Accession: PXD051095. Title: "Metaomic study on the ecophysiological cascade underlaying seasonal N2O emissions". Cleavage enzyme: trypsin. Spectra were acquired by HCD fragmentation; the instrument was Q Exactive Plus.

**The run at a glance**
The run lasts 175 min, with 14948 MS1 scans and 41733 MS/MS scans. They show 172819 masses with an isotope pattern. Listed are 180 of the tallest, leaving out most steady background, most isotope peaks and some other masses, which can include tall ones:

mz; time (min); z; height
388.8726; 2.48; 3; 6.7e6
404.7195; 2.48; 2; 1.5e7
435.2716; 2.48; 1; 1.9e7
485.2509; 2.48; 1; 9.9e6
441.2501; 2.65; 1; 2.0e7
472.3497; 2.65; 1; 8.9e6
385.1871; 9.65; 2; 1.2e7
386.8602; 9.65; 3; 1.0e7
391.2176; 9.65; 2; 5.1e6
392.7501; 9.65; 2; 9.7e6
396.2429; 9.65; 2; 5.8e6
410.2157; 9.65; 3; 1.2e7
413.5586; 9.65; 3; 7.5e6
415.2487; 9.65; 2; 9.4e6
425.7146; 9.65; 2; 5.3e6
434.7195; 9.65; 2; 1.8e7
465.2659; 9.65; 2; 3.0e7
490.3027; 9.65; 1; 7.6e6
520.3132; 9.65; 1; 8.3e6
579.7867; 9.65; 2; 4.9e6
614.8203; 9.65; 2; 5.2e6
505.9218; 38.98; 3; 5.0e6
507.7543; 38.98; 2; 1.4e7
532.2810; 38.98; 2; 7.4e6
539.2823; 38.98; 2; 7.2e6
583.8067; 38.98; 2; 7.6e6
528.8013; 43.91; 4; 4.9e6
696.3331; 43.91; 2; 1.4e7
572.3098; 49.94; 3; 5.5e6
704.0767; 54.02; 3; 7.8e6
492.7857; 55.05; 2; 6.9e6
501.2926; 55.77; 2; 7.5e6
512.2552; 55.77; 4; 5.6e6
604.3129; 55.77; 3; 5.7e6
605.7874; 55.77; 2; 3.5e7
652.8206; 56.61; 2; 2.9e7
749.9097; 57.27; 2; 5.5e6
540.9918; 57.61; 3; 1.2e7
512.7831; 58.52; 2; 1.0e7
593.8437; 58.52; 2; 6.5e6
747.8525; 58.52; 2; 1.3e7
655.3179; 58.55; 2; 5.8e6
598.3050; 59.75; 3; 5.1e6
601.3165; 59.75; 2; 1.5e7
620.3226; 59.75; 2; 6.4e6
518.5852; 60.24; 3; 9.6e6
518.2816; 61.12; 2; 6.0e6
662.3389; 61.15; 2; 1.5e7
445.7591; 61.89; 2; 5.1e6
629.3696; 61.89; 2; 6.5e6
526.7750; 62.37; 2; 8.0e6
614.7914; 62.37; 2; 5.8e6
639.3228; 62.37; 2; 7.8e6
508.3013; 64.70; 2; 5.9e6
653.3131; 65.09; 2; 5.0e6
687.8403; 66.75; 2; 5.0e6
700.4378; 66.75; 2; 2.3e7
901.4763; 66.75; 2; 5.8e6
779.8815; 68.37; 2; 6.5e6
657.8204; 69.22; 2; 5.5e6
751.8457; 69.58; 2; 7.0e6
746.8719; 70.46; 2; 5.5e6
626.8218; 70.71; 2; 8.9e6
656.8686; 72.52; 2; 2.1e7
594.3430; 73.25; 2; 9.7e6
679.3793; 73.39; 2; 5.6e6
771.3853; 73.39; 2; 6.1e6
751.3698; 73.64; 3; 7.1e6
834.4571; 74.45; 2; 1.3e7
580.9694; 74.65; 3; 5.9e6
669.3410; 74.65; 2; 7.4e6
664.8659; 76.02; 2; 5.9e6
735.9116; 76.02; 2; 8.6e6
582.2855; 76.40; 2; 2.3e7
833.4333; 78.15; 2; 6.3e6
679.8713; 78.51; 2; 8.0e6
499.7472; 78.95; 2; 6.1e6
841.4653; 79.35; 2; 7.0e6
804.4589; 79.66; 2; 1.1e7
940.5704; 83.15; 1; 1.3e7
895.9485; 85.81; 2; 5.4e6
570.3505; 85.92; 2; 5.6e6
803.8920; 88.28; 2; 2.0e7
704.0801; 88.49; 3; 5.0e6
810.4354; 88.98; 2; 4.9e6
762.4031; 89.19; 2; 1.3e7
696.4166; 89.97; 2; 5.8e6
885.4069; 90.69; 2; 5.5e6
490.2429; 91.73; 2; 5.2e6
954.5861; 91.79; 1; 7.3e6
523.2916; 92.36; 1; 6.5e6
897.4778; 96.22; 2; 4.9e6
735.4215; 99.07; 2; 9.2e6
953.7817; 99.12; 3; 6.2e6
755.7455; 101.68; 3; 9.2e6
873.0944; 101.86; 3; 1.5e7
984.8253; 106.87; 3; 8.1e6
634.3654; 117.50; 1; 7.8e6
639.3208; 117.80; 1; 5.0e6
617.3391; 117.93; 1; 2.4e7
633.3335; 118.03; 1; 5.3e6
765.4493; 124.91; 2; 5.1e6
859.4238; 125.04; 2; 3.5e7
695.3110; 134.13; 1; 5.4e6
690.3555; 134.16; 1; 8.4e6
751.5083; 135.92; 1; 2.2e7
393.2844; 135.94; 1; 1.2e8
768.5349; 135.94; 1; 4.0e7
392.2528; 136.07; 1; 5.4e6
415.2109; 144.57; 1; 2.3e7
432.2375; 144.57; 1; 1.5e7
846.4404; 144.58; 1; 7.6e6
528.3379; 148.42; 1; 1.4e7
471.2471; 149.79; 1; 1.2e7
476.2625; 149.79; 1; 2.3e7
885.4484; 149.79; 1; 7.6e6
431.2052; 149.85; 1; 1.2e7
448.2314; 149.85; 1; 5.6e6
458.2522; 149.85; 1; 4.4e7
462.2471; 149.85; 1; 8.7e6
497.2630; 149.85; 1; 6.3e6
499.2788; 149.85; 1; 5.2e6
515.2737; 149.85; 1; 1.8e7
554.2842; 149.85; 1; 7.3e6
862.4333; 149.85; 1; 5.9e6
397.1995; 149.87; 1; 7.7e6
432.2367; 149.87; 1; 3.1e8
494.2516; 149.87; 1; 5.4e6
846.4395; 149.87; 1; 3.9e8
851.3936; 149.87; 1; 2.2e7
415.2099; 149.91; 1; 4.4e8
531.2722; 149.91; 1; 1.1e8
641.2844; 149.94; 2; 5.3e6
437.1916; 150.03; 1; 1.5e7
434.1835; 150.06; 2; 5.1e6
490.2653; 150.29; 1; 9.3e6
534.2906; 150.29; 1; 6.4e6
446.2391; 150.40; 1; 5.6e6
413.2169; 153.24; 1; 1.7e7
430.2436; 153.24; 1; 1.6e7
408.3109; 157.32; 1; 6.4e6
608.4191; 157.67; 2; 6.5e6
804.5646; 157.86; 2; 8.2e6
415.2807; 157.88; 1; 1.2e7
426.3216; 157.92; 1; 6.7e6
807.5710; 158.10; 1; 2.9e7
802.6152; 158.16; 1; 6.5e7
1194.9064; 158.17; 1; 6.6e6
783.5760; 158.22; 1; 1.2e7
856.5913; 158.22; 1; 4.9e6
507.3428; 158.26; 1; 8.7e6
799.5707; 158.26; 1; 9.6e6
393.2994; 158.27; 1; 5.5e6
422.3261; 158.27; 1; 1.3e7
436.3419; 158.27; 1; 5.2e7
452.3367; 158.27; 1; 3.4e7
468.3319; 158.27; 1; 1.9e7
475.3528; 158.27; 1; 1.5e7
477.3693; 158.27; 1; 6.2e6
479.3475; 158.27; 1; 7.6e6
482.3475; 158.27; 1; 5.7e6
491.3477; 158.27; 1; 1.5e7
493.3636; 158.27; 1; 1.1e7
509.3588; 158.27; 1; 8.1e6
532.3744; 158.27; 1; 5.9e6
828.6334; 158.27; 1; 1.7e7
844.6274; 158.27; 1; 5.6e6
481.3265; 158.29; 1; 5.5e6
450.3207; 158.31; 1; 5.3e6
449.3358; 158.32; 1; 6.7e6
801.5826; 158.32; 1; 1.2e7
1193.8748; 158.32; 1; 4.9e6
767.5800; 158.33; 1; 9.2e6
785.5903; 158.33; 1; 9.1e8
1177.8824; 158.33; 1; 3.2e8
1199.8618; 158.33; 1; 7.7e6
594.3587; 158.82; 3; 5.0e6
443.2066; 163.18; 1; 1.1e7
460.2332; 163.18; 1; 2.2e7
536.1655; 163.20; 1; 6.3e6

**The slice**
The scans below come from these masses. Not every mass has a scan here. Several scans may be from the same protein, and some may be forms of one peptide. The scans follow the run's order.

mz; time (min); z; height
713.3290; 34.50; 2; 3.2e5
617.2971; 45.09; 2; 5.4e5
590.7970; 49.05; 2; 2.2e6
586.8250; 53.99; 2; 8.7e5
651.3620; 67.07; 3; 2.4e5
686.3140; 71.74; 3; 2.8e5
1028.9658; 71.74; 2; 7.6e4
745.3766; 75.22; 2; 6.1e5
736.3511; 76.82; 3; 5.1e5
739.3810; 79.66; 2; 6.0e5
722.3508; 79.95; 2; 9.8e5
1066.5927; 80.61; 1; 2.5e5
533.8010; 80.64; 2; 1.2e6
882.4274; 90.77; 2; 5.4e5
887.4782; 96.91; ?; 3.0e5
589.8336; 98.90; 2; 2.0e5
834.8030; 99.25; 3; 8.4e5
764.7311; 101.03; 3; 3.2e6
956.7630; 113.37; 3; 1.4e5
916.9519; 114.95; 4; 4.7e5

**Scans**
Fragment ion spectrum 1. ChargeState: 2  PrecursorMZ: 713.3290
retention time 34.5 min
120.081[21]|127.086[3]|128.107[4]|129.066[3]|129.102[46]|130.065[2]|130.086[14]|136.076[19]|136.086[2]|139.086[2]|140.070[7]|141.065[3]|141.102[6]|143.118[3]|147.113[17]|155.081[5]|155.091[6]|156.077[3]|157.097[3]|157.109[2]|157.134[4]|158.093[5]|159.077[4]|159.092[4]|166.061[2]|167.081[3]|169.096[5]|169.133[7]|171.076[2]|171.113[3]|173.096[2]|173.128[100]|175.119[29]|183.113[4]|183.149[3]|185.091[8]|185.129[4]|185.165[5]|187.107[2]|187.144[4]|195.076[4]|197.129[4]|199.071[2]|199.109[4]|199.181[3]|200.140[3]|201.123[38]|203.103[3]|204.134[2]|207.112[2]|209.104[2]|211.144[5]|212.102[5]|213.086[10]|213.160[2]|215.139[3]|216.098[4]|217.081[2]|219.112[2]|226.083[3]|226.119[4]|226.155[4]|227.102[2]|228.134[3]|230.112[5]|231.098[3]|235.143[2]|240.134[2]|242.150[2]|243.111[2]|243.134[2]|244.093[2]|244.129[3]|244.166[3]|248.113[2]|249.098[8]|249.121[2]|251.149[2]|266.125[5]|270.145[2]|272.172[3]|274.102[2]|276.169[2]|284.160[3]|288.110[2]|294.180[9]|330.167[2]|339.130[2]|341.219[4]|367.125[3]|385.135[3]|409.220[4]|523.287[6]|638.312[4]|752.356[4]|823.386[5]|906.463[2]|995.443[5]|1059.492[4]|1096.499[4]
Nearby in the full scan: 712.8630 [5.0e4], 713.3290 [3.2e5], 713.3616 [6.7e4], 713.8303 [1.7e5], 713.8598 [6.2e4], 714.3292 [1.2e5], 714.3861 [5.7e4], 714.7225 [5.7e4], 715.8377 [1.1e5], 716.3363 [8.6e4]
Candidate peptides:
- SLETGDANDTQFK (confidence 99%)
Peak identities:
| m/z | ion |
|---|---|
| 147.113 | y1 |
| 294.180 | y2 |
| 523.287 | y4 |
| 638.312 | y5 |
| 752.356 | y6 |
| 823.386 | y7 |
| 995.443 | y9 |
| 1096.499 | y10 |
| 201.123 | b2 |
| 330.167 | b3 |
| 129.102 | y1-18 |
| 130.086 | y1-17 |
| 276.169 | y2-18 |
| 183.113 | b2-18 |
| 173.128 | a2 |
| 244.093 | internal GDA |
| 274.102 | internal TGD |
| 120.081 | immonium F |

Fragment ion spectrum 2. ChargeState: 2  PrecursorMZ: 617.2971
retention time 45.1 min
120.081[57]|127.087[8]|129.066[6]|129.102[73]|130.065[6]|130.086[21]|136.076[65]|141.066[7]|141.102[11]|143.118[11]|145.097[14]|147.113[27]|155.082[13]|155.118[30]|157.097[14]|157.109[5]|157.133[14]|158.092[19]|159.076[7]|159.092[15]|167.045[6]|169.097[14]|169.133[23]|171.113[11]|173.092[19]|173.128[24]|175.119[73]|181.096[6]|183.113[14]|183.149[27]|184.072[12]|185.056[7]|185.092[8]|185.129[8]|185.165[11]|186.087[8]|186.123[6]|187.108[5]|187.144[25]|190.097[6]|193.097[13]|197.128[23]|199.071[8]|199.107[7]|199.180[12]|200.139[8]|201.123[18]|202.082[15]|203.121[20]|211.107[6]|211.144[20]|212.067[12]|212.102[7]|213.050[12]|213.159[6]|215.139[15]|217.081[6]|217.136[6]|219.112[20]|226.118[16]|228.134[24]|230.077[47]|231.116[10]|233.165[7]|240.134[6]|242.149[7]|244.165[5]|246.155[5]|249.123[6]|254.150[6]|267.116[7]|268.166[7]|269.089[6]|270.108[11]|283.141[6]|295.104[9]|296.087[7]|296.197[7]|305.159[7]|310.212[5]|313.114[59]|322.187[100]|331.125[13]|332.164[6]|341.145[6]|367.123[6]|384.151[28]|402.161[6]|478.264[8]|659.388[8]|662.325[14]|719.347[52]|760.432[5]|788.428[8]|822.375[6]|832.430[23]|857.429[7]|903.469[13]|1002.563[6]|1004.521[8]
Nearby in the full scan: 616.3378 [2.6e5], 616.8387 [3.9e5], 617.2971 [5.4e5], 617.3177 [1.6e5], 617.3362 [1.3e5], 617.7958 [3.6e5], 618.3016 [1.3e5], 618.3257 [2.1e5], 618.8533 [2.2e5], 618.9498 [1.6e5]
Candidate peptides:
- NDTAIGPQDFR (confidence 99%)
Peak identities:
| m/z | ion |
|---|---|
| 175.119 | y1 |
| 322.187 | y2 |
| 662.325 | y5 |
| 719.347 | y6 |
| 832.430 | y7 |
| 903.469 | y8 |
| 1004.521 | y9 |
| 230.077 | b2 |
| 331.125 | b3 |
| 402.161 | b4 |
| 157.109 | y1-18 |
| 158.092 | y1-17 |
| 305.159 | y2-17 |
| 212.067 | b2-18 |
| 213.050 | b2-17 |
| 313.114 | b3-18 |
| 384.151 | b4-18 |
| 202.082 | a2 |
| 242.149 | internal AIG |
| 268.166 | internal IGP |
| 283.141 | internal GPQ |
| 341.145 | internal PQD |
| 120.081 | immonium F |

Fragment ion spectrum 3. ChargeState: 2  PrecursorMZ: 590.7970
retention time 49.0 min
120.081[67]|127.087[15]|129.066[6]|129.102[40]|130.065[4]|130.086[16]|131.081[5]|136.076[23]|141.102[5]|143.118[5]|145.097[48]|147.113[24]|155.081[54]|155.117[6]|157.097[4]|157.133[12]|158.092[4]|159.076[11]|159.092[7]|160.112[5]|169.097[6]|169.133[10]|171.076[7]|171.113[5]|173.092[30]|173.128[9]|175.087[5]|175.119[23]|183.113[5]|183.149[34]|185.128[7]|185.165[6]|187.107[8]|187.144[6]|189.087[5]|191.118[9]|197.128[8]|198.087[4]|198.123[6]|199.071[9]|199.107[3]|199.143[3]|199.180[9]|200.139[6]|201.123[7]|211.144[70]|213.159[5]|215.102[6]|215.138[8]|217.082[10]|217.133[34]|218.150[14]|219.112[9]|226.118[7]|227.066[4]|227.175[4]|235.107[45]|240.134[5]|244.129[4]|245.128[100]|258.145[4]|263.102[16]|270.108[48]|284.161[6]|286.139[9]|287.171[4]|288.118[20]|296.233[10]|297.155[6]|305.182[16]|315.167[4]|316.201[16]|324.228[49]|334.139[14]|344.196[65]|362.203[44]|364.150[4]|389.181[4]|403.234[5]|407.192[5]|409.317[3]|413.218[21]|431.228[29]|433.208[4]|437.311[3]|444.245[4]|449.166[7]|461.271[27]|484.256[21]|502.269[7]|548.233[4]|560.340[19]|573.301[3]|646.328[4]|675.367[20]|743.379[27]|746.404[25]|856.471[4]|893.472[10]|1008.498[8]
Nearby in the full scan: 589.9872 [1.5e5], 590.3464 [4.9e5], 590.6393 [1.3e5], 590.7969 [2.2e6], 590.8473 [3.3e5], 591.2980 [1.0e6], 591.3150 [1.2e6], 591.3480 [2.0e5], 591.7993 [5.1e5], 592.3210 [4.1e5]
Candidate peptides:
- ATDFADVVGSAK (confidence 99%)
Peak identities:
| m/z | ion |
|---|---|
| 147.113 | y1 |
| 218.150 | y2 |
| 305.182 | y3 |
| 362.203 | y4 |
| 461.271 | y5 |
| 560.340 | y6 |
| 675.367 | y7 |
| 746.404 | y8 |
| 893.472 | y9 |
| 1008.498 | y10 |
| 173.092 | b2 |
| 288.118 | b3 |
| 129.102 | y1-18 |
| 130.086 | y1-17 |
| 200.139 | y2-18 |
| 201.123 | y2-17 |
| 287.171 | y3-18 |
| 344.196 | y4-18 |
| 444.245 | y5-17 |
| 155.081 | b2-18 |
| 270.108 | b3-18 |
| 145.097 | a2 |
| 226.118 | internal VGS-18 |
| 244.129 | internal VGS |
| 286.139 | internal ADV |
| 315.167 | internal VGSA |
| 334.139 | internal DFA |
| 364.150 | internal TDF |
| 433.208 | internal FADV |
| 449.166 | internal DFAD |
| 120.081 | immonium F |

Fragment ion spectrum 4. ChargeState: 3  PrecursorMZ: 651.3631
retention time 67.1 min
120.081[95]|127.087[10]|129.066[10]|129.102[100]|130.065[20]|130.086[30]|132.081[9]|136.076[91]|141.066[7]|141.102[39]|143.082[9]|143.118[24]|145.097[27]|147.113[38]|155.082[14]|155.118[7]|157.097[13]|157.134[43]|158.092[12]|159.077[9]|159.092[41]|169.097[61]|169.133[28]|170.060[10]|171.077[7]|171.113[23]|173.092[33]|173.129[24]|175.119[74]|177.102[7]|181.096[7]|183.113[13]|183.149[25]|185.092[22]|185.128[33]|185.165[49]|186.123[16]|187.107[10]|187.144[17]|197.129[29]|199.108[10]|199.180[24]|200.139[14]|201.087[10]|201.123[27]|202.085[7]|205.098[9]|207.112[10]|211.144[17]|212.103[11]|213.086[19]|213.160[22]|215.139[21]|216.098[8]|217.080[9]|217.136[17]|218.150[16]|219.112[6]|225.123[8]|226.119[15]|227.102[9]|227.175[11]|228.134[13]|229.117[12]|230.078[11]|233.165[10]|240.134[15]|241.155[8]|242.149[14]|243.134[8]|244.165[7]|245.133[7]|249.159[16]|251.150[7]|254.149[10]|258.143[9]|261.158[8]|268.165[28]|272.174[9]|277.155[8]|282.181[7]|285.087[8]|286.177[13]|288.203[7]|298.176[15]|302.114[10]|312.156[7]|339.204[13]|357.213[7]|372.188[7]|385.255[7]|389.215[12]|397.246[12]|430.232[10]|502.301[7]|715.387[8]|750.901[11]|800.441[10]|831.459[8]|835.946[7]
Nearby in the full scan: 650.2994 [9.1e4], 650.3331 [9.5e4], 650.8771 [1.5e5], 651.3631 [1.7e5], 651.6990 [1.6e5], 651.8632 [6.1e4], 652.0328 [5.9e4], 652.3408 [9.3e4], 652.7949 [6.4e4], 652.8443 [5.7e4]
Candidate peptides:
- IAPAVAEAAMASGVATRPIR (confidence 90%)
Peak identities:
| m/z | ion |
|---|---|
| 175.119 | y1 |
| 288.203 | y2 |
| 385.255 | y3 |
| 715.387 | y14^2 |
| 750.901 | y15^2 |
| 800.441 | y16^2 |
| 835.946 | y17^2 |
| 185.128 | b2 |
| 282.181 | b3 |
| 158.092 | y1-17 |
| 157.134 | a2 |

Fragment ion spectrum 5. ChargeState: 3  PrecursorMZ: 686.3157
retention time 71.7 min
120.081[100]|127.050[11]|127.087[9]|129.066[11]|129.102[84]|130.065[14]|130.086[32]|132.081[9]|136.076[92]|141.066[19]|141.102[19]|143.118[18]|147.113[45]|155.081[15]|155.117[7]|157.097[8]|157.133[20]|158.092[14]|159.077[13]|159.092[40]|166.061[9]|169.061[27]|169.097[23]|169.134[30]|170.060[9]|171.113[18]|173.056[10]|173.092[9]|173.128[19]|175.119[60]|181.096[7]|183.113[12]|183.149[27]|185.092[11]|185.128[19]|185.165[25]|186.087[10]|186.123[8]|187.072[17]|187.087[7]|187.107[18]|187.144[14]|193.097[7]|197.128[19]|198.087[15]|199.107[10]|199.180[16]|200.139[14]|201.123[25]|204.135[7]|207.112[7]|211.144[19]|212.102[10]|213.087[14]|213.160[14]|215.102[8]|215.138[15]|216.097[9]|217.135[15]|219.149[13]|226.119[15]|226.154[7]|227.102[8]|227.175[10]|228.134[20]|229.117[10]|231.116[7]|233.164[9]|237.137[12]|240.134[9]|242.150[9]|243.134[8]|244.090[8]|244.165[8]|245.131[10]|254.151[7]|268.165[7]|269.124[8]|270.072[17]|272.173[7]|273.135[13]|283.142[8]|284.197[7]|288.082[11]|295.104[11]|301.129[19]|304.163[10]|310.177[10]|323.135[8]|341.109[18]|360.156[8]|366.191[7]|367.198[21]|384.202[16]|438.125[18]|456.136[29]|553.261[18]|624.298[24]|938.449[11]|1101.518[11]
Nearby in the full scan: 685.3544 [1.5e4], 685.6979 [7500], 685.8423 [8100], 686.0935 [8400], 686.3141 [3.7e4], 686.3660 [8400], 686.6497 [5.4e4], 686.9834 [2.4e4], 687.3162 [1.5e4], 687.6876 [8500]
Candidate peptides:
- EGGDDVFVHYSNIAGEGYK (confidence 99%)
Peak identities:
| m/z | ion |
|---|---|
| 147.113 | y1 |
| 310.177 | y2 |
| 367.198 | y3 |
| 553.261 | y5 |
| 624.298 | y6 |
| 938.449 | y9 |
| 1101.518 | y10 |
| 187.072 | b2 |
| 244.090 | b3 |
| 129.102 | y1-18 |
| 130.086 | y1-17 |
| 169.061 | b2-18 |
| 341.109 | b4-18 |
| 456.136 | b5-18 |
| 159.077 | a2 |
| 216.097 | a3 |
| 242.150 | internal IAG |
| 288.082 | internal GDD |
| 384.202 | internal FVH |
| 120.081 | immonium F |
| 136.076 | immonium Y |

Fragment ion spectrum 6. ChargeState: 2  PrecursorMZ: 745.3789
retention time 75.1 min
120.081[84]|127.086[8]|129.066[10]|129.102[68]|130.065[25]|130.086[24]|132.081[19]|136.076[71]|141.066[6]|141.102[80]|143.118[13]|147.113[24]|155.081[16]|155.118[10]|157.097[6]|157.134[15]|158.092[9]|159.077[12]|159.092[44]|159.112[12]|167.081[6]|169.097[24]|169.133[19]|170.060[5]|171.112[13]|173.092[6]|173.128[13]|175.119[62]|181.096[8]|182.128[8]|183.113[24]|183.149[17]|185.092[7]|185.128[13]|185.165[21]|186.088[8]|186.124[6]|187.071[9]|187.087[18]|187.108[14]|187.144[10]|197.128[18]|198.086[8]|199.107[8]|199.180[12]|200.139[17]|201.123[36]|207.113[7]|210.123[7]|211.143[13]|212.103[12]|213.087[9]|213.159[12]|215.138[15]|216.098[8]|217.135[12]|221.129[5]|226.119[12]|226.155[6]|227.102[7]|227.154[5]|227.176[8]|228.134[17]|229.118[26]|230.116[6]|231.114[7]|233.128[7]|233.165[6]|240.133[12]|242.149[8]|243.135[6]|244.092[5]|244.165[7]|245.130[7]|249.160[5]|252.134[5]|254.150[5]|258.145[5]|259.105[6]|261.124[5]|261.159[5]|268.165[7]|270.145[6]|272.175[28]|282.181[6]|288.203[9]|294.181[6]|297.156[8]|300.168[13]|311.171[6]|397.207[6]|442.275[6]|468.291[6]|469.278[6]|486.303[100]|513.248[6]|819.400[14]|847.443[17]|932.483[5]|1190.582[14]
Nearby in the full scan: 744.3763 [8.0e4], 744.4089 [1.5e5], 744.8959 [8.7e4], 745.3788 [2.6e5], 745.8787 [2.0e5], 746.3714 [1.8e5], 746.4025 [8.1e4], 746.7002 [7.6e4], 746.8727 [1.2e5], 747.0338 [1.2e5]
Candidate peptides:
- IWSGNIMSDPTLR (confidence 99%)
Peak identities:
| m/z | ion |
|---|---|
| 175.119 | y1 |
| 288.203 | y2 |
| 486.303 | y4 |
| 819.400 | y7 |
| 932.483 | y8 |
| 1190.582 | y11 |
| 300.168 | b2 |
| 158.092 | y1-17 |
| 468.291 | y4-18 |
| 469.278 | y4-17 |
| 272.175 | a2 |
| 259.105 | internal SGN |
| 159.092 | immonium W |

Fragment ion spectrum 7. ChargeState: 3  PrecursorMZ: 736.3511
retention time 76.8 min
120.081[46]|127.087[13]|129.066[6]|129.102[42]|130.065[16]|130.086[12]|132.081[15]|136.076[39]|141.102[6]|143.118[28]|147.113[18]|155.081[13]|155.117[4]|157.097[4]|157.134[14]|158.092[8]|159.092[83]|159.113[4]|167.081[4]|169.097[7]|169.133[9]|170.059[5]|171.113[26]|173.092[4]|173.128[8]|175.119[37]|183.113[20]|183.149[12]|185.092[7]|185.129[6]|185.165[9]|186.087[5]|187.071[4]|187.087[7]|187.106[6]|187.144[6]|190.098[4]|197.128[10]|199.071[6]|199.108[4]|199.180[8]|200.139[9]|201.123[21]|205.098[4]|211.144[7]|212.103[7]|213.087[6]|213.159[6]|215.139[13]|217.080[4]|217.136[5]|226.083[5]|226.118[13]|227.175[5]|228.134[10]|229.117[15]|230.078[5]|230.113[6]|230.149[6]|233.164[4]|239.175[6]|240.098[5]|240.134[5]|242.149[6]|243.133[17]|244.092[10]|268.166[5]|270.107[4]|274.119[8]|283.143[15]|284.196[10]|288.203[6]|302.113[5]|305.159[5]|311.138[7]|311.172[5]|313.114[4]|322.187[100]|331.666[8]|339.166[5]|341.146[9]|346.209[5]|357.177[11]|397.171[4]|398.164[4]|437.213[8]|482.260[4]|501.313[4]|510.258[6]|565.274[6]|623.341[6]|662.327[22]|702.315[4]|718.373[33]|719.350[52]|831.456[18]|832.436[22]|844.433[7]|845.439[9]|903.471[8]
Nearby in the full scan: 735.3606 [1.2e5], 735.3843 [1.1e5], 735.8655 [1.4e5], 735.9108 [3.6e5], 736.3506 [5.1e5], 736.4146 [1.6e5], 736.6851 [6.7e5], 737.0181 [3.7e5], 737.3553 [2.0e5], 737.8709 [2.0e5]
Compared with scan 2, the neutral mass is about 973.45 Da heavier. Recurring here: scan 2's y1, y2, y5, y6, y7 and y8.
Candidate peptides:
- LDWSDQTKNDTAIGPQDFR (confidence 99%)
Peak identities:
| m/z | ion |
|---|---|
| 175.119 | y1 |
| 322.187 | y2 |
| 437.213 | y3 |
| 565.274 | y4 |
| 283.143 | y4^2 |
| 662.327 | y5 |
| 331.666 | y5^2 |
| 719.350 | y6 |
| 832.436 | y7 |
| 903.471 | y8 |
| 229.117 | b2 |
| 158.092 | y1-17 |
| 305.159 | y2-17 |
| 702.315 | y6-17 |
| 201.123 | a2 |
| 242.149 | internal AIG |
| 268.166 | internal IGP |
| 341.146 | internal PQD |
| 398.164 | internal GPQD |
| 120.081 | immonium F |
| 159.092 | immonium W |

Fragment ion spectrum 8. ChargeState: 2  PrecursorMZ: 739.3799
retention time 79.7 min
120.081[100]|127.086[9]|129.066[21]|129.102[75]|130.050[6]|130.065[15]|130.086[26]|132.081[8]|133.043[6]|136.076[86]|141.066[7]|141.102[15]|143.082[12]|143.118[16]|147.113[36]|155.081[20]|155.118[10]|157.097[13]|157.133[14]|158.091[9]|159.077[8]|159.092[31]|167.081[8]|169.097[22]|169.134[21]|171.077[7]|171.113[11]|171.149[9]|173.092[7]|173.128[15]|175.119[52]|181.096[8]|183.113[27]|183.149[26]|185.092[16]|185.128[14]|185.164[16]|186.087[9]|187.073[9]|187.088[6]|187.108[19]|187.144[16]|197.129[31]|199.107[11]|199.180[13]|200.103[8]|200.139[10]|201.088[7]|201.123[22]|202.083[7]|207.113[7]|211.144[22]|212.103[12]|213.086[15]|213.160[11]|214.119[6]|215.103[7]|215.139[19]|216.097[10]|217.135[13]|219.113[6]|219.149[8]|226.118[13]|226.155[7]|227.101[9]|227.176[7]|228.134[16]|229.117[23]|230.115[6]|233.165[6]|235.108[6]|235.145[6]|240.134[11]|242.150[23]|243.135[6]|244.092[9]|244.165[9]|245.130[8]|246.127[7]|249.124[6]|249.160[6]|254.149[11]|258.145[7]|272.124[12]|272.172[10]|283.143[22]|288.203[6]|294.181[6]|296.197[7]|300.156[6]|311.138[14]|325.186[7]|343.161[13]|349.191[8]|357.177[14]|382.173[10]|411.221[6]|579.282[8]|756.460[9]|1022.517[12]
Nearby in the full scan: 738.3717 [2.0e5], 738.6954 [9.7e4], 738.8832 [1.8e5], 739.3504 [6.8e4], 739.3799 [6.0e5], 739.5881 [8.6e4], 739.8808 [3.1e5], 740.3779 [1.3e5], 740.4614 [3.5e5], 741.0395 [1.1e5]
Candidate peptides:
- GALDVGATTITEAMK (confidence 90%)
Peak identities:
| m/z | ion |
|---|---|
| 147.113 | y1 |
| 349.191 | y3 |
| 579.282 | y5 |
| 1022.517 | y10 |
| 129.066 | b2 |
| 242.150 | b3 |
| 357.177 | b4 |
| 129.102 | y1-18 |
| 130.086 | y1-17 |

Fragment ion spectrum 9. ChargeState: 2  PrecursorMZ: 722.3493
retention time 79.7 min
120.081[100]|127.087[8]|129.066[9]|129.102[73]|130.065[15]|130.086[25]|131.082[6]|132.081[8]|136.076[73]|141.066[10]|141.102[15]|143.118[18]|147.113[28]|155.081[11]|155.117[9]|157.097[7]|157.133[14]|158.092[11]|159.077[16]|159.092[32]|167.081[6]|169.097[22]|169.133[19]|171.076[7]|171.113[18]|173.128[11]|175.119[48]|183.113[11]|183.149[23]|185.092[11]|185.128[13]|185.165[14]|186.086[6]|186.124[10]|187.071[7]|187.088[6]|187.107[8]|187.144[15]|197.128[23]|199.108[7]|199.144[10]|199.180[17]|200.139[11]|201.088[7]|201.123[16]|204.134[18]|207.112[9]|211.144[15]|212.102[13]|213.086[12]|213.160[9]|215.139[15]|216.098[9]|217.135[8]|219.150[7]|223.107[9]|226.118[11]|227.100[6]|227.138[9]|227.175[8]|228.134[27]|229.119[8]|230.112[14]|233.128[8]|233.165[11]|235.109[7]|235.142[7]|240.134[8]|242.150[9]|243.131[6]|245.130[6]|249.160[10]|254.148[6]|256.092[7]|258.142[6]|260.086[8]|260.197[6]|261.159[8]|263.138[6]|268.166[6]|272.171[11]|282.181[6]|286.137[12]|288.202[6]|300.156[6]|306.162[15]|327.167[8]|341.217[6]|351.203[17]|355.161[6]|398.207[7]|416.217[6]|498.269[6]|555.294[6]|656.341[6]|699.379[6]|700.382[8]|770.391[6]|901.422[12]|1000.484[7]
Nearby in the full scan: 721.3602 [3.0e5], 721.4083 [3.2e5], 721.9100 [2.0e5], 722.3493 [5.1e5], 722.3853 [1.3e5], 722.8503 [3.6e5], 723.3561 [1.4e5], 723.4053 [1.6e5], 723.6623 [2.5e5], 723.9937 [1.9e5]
Candidate peptides:
- ASDGLVMNTGFFGK (confidence 99%)
Peak identities:
| m/z | ion |
|---|---|
| 147.113 | y1 |
| 204.134 | y2 |
| 351.203 | y3 |
| 498.269 | y4 |
| 555.294 | y5 |
| 656.341 | y6 |
| 770.391 | y7 |
| 901.422 | y8 |
| 1000.484 | y9 |
| 159.077 | b2 |
| 129.102 | y1-18 |
| 130.086 | y1-17 |
| 186.124 | y2-18 |
| 187.107 | y2-17 |
| 141.066 | b2-18 |
| 256.092 | b3-18 |
| 131.082 | a2 |
| 260.086 | internal SDG |
| 120.081 | immonium F |

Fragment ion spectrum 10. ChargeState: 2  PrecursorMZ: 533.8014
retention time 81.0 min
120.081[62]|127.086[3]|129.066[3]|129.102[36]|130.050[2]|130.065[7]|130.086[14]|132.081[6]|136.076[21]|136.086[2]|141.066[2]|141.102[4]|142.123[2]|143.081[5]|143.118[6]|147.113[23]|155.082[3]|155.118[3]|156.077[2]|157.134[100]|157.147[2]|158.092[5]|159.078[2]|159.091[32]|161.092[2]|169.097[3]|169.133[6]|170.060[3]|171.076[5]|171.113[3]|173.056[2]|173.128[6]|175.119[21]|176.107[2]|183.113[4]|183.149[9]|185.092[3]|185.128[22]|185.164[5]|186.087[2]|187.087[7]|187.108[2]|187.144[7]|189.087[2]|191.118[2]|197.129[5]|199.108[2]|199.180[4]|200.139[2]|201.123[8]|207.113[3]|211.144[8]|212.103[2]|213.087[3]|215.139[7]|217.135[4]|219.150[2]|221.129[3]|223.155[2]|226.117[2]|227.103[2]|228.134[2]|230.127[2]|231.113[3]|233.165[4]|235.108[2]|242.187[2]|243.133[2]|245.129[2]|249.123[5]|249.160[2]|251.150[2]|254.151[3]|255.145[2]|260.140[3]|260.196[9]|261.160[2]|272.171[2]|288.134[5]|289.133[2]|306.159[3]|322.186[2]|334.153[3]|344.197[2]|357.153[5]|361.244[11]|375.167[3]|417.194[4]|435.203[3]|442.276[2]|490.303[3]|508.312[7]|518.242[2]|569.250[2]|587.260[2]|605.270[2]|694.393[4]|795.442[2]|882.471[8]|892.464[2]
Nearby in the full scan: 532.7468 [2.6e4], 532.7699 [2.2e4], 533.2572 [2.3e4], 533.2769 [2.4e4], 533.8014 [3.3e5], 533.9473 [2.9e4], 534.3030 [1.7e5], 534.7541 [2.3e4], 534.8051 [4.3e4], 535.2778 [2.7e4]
Candidate peptides:
- ALSTWFTLK (confidence 99%)
Peak identities:
| m/z | ion |
|---|---|
| 147.113 | y1 |
| 260.196 | y2 |
| 361.244 | y3 |
| 508.312 | y4 |
| 694.393 | y5 |
| 795.442 | y6 |
| 882.471 | y7 |
| 185.128 | b2 |
| 129.102 | y1-18 |
| 130.086 | y1-17 |
| 242.187 | y2-18 |
| 490.303 | y4-18 |
| 254.151 | b3-18 |
| 157.134 | a2 |
| 161.092 | internal ST-28 |
| 171.076 | internal ST-18 |
| 173.128 | internal LS-28 |
| 183.113 | internal LS-18 |
| 187.144 | internal TL-28 |
| 189.087 | internal ST |
| 197.129 | internal TL-18 |
| 201.123 | internal LS |
| 215.139 | internal TL |
| 221.129 | internal FT-28 |
| 231.113 | internal FT-18 |
| 249.123 | internal FT |
| 260.140 | internal TW-28 |
| 288.134 | internal TW |
| 306.159 | internal WF-28 |
| 334.153 | internal WF |
| 357.153 | internal STW-18 |
| 375.167 | internal STW |
| 417.194 | internal TWF-18 |
| 435.203 | internal TWF |
| 120.081 | immonium F |
| 159.091 | immonium W |

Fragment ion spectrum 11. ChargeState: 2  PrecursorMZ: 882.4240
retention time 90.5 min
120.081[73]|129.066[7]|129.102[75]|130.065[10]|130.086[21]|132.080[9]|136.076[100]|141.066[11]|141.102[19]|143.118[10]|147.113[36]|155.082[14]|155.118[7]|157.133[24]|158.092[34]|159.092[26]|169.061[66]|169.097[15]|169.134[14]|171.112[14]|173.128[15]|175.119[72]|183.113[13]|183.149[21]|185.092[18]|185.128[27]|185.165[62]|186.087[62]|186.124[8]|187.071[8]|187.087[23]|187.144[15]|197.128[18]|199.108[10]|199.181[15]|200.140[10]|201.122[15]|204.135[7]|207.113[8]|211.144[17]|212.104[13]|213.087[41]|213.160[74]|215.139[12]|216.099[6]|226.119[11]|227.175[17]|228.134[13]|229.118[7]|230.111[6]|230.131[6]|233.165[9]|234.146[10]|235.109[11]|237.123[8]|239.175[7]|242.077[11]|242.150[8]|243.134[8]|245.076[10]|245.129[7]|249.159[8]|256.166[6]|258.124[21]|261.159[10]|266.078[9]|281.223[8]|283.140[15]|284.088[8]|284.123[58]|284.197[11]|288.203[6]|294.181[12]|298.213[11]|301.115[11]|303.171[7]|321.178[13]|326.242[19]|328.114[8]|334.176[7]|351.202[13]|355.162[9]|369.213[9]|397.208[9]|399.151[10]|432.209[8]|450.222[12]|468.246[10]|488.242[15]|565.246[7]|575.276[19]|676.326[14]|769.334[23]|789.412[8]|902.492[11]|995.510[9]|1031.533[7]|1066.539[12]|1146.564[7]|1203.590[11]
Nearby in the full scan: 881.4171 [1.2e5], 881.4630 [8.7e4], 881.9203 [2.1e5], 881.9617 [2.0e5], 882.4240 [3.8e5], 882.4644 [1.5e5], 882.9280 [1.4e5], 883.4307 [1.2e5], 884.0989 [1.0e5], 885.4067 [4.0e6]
Candidate peptides:
- NADPDAIALIGFDESSK picked at isotope +1 (confidence 55%)
- N[Deamidated]ADPDAIALIGFDESSK (confidence 10%)
Peak identities, taking the likeliest candidate:
| m/z | ion |
|---|---|
| 147.113 | y1 |
| 234.146 | y2 |
| 321.178 | y3 |
| 450.222 | y4 |
| 565.246 | y5 |
| 769.334 | y7 |
| 995.510 | y9 |
| 1066.539 | y10 |
| 186.087 | b2 |
| 301.115 | b3 |
| 129.102 | y1-18 |
| 130.086 | y1-17 |
| 303.171 | y3-18 |
| 432.209 | y4-18 |
| 169.061 | b2-17 |
| 284.088 | b3-17 |
| 158.092 | a2 |
| 256.166 | internal AIA |
| 284.123 | internal ADP |
| 284.197 | internal LIG |
| 298.213 | internal IAL |
| 328.114 | internal DPD |
| 397.208 | internal PDAI |
| 399.151 | internal ADPD |
| 468.246 | internal PDAIA |
| 120.081 | immonium F |

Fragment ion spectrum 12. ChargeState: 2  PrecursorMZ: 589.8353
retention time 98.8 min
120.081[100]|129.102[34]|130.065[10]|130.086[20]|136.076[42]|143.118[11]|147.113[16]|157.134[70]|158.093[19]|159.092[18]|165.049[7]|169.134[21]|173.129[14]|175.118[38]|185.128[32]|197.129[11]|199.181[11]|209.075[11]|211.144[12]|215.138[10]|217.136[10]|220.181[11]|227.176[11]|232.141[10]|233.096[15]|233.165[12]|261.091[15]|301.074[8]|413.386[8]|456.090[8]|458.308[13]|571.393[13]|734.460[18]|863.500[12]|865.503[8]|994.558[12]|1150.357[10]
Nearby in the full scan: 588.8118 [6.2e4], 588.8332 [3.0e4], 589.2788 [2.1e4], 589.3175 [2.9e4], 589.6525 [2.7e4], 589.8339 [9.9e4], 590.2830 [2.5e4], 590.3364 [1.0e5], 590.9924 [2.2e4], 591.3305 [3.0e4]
Candidate peptides:
- ALMEYLLLGR (confidence 99%)
Peak identities:
| m/z | ion |
|---|---|
| 175.118 | y1 |
| 232.141 | y2 |
| 458.308 | y4 |
| 571.393 | y5 |
| 734.460 | y6 |
| 863.500 | y7 |
| 185.128 | b2 |
| 158.093 | y1-17 |
| 157.134 | a2 |
| 136.076 | immonium Y |

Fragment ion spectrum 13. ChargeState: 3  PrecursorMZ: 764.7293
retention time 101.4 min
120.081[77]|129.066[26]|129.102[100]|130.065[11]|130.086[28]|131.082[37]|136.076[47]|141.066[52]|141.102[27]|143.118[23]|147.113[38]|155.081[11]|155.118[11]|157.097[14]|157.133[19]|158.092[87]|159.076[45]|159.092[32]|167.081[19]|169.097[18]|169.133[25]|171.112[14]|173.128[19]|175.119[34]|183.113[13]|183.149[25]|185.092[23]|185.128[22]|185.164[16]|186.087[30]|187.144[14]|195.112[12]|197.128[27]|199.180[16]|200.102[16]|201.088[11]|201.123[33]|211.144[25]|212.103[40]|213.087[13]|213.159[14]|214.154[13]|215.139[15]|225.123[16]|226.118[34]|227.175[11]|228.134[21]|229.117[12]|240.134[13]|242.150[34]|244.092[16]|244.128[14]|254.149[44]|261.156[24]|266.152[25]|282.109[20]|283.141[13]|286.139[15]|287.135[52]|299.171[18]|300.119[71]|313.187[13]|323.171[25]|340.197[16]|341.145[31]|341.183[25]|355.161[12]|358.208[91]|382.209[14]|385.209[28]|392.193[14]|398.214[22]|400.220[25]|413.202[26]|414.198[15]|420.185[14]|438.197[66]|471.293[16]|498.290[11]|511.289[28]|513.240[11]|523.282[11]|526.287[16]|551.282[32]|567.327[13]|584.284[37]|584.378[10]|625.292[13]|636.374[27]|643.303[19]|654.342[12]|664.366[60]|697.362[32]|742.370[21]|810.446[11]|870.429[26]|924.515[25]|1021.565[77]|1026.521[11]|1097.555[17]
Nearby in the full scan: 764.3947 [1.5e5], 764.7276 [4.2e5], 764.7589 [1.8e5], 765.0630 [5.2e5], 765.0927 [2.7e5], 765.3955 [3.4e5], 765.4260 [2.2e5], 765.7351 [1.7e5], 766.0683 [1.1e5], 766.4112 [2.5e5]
Candidate peptides:
- NAPSDILQGSVLADTILADNHK (confidence 90%)
Peak identities:
| m/z | ion |
|---|---|
| 147.113 | y1 |
| 398.214 | y3 |
| 513.240 | y4 |
| 697.362 | y6 |
| 810.446 | y7 |
| 1026.521 | y9 |
| 1097.555 | y10 |
| 186.087 | b2 |
| 283.141 | b3 |
| 129.102 | y1-18 |
| 130.086 | y1-17 |
| 158.092 | a2 |

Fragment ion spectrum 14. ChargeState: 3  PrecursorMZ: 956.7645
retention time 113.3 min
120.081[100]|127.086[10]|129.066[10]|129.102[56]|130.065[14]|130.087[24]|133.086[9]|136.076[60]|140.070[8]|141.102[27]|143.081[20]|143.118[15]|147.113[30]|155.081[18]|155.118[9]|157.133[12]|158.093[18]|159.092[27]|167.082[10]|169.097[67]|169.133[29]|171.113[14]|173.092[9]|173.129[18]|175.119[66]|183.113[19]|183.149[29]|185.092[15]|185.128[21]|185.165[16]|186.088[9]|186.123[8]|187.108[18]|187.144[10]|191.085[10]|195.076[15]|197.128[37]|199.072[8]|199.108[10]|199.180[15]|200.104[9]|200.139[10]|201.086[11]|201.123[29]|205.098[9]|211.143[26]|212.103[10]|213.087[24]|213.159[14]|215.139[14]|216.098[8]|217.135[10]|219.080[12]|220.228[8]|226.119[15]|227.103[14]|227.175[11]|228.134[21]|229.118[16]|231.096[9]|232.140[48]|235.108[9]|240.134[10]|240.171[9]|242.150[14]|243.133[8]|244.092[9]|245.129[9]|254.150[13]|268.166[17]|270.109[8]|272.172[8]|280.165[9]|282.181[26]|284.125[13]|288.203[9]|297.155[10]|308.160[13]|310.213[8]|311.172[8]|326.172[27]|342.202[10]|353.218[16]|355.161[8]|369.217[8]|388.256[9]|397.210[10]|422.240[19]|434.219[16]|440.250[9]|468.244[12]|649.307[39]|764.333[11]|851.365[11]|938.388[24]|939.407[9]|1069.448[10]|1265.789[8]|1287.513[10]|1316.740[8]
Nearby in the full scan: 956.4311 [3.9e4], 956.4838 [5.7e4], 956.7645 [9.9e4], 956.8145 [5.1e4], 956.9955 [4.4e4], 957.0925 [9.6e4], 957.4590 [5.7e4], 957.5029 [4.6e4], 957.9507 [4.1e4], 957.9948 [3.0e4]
Candidate peptides:
- ETIAAEDILHDMGAISMMSSDSQAMGR picked at isotope +1 (confidence 90%)
Peak identities:
| m/z | ion |
|---|---|
| 175.119 | y1 |
| 232.140 | y2 |
| 434.219 | y4 |
| 649.307 | y6 |
| 764.333 | y7 |
| 851.365 | y8 |
| 938.388 | y9 |
| 1069.448 | y10 |
| 1287.513 | y12 |
| 231.096 | b2 |
| 158.093 | y1-17 |
| 213.087 | b2-18 |
| 326.172 | b3-18 |
| 397.210 | b4-18 |
| 468.244 | b5-18 |

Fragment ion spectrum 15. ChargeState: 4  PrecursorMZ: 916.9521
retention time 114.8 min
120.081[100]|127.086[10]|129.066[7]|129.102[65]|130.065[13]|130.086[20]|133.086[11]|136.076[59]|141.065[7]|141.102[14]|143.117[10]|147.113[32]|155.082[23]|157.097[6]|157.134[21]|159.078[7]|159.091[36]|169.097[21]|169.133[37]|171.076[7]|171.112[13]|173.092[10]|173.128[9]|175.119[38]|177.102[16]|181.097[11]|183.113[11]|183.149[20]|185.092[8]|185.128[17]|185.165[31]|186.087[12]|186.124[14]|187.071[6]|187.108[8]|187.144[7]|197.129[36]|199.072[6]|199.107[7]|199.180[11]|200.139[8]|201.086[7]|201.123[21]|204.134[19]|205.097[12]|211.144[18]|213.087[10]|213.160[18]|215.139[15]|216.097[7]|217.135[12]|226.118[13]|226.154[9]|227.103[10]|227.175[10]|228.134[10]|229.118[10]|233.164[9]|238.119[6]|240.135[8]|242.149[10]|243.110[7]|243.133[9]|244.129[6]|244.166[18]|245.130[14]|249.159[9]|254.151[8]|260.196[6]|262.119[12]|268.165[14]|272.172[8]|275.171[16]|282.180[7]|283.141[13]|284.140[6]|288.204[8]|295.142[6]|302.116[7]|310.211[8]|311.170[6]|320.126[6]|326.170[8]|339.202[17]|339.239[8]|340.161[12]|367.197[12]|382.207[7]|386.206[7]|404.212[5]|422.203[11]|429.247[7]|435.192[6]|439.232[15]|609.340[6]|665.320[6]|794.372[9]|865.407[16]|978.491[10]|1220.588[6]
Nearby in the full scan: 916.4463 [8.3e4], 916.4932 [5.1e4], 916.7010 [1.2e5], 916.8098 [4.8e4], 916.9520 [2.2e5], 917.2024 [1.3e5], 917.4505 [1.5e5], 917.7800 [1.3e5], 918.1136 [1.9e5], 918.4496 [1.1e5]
Candidate peptides:
- VLSTMIEQGIGPANVPVYGVDGNMGNALAENFEAGK picked at isotope +2 (confidence 65%)
- VLSTMIEQGIGPAN[Deamidated]VPVYGVDGNMGNALAENFEAGK picked at isotope +1 (confidence 10%)
- VLSTMIEQGIGPANVPVYGVDGN[Deamidated]MGNALAENFEAGK picked at isotope +1 (confidence 10%)
Peak identities, taking the likeliest candidate:
| m/z | ion |
|---|---|
| 147.113 | y1 |
| 204.134 | y2 |
| 275.171 | y3 |
| 404.212 | y4 |
| 665.320 | y6 |
| 794.372 | y7 |
| 865.407 | y8 |
| 978.491 | y9 |
| 1220.588 | y12 |
| 213.160 | b2 |
| 129.102 | y1-18 |
| 130.086 | y1-17 |
| 186.124 | y2-18 |
| 187.108 | y2-17 |
| 386.206 | y4-18 |
| 282.180 | b3-18 |
| 185.165 | a2 |
| 226.118 | internal GPA |
| 228.134 | internal GIG |
| 243.110 | internal GNA |
| 268.165 | internal IGP |
| 283.141 | internal PAN |
| 302.116 | internal STM-18 |
| 311.170 | internal NVP |
| 320.126 | internal STM |
| 339.202 | internal IGPA |
| 340.161 | internal GPAN |
| 382.207 | internal PANV |
| 120.081 | immonium F |
| 136.076 | immonium Y |

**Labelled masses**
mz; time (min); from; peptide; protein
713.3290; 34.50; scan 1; SLETGDANDTQFK; Nitrite oxidoreductase, gamma subunit (A0ABM8RBV4)
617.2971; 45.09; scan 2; NDTAIGPQDFR; Nitrite oxidoreductase, gamma subunit (A0ABM8RBV4)
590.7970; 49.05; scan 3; ATDFADVVGSAK; Putative ABC-type branched-chain amino acid transport systems periplasmic component-like protein (R4YX97)
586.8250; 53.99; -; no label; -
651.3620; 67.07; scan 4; IAPAVAEAAMASGVATRPIR; NADP-dependent malic enzyme (A0A6A7RRG1)
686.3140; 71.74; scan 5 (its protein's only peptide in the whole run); EGGDDVFVHYSNIAGEGYK; Cold-shock protein (A0A936TD47) (rests on one peptide)
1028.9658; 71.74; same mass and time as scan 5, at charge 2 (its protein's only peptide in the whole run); EGGDDVFVHYSNIAGEGYK; Cold-shock protein (A0A936TD47) (rests on one peptide)
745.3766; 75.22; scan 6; IWSGNIMSDPTLR; Nitrite oxidoreductase, gamma subunit (A0ABM8RBV4)
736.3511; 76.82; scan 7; LDWSDQTKNDTAIGPQDFR; Nitrite oxidoreductase, gamma subunit (A0ABM8RBV4)
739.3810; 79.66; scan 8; GALDVGATTITEAMK; NADP-dependent malic enzyme (A0A6A7RRG1)
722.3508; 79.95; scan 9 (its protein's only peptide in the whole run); ASDGLVMNTGFFGK; ureC (rests on one peptide)
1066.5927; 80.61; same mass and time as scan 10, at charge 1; ALSTWFTLK; a variant or close relative of Nitrite oxidoreductase, gamma subunit (A0ABM8RBV4)
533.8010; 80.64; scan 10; ALSTWFTLK; a variant or close relative of Nitrite oxidoreductase, gamma subunit (A0ABM8RBV4)
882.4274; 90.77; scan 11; NADPDAIALIGFDESSK picked at isotope +1 (uncertain); Putative ABC-type branched-chain amino acid transport systems periplasmic component-like protein (R4YX97), if the peptide is right
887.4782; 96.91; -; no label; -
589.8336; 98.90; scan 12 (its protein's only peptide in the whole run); ALMEYLLLGR; Ornithine carbamoyltransferase (A0A1H5UQ98) (rests on one peptide)
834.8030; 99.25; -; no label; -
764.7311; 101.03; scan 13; NAPSDILQGSVLADTILADNHK; Putative ABC-type branched-chain amino acid transport systems periplasmic component-like protein (R4YX97)
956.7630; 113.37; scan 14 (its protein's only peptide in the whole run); ETIAAEDILHDMGAISMMSSDSQAMGR picked at isotope +1; ureC (rests on one peptide)
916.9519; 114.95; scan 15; VLSTMIEQGIGPANVPVYGVDGNMGNALAENFEAGK picked at isotope +2 (uncertain); Putative ABC-type branched-chain amino acid transport systems periplasmic component-like protein (R4YX97)

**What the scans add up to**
- Scans 1, 2, 6, 7 and 10: 5 peptides of Nitrite oxidoreductase, gamma subunit (NSPZN2_160064, A0ABM8RBV4, Nitrospira defluvii) or of its close relatives.
- Scans 3, 13 and 15: 3 peptides of Putative ABC-type branched-chain amino acid transport systems periplasmic component-like protein (BN381_150102, R4YX97, Candidatus Neomicrothrix). These scans cover residues 335-356, 396-407 and 425-460 of its 460 residues. Scan 11 may belong here too.
- Scans 4 and 8: 2 peptides of NADP-dependent malic enzyme (CRU78_05445, A0A6A7RRG1, Candidatus Accumulibacter). These scans cover residues 332-346 and 394-413 of its 556 residues.
- Scans 9 and 14: 2 peptides of Urease subunit alpha (ureC, A0A285BW55, Nitrosomonas ureae). These scans cover residues 184-197 and 341-367 of its 568 residues.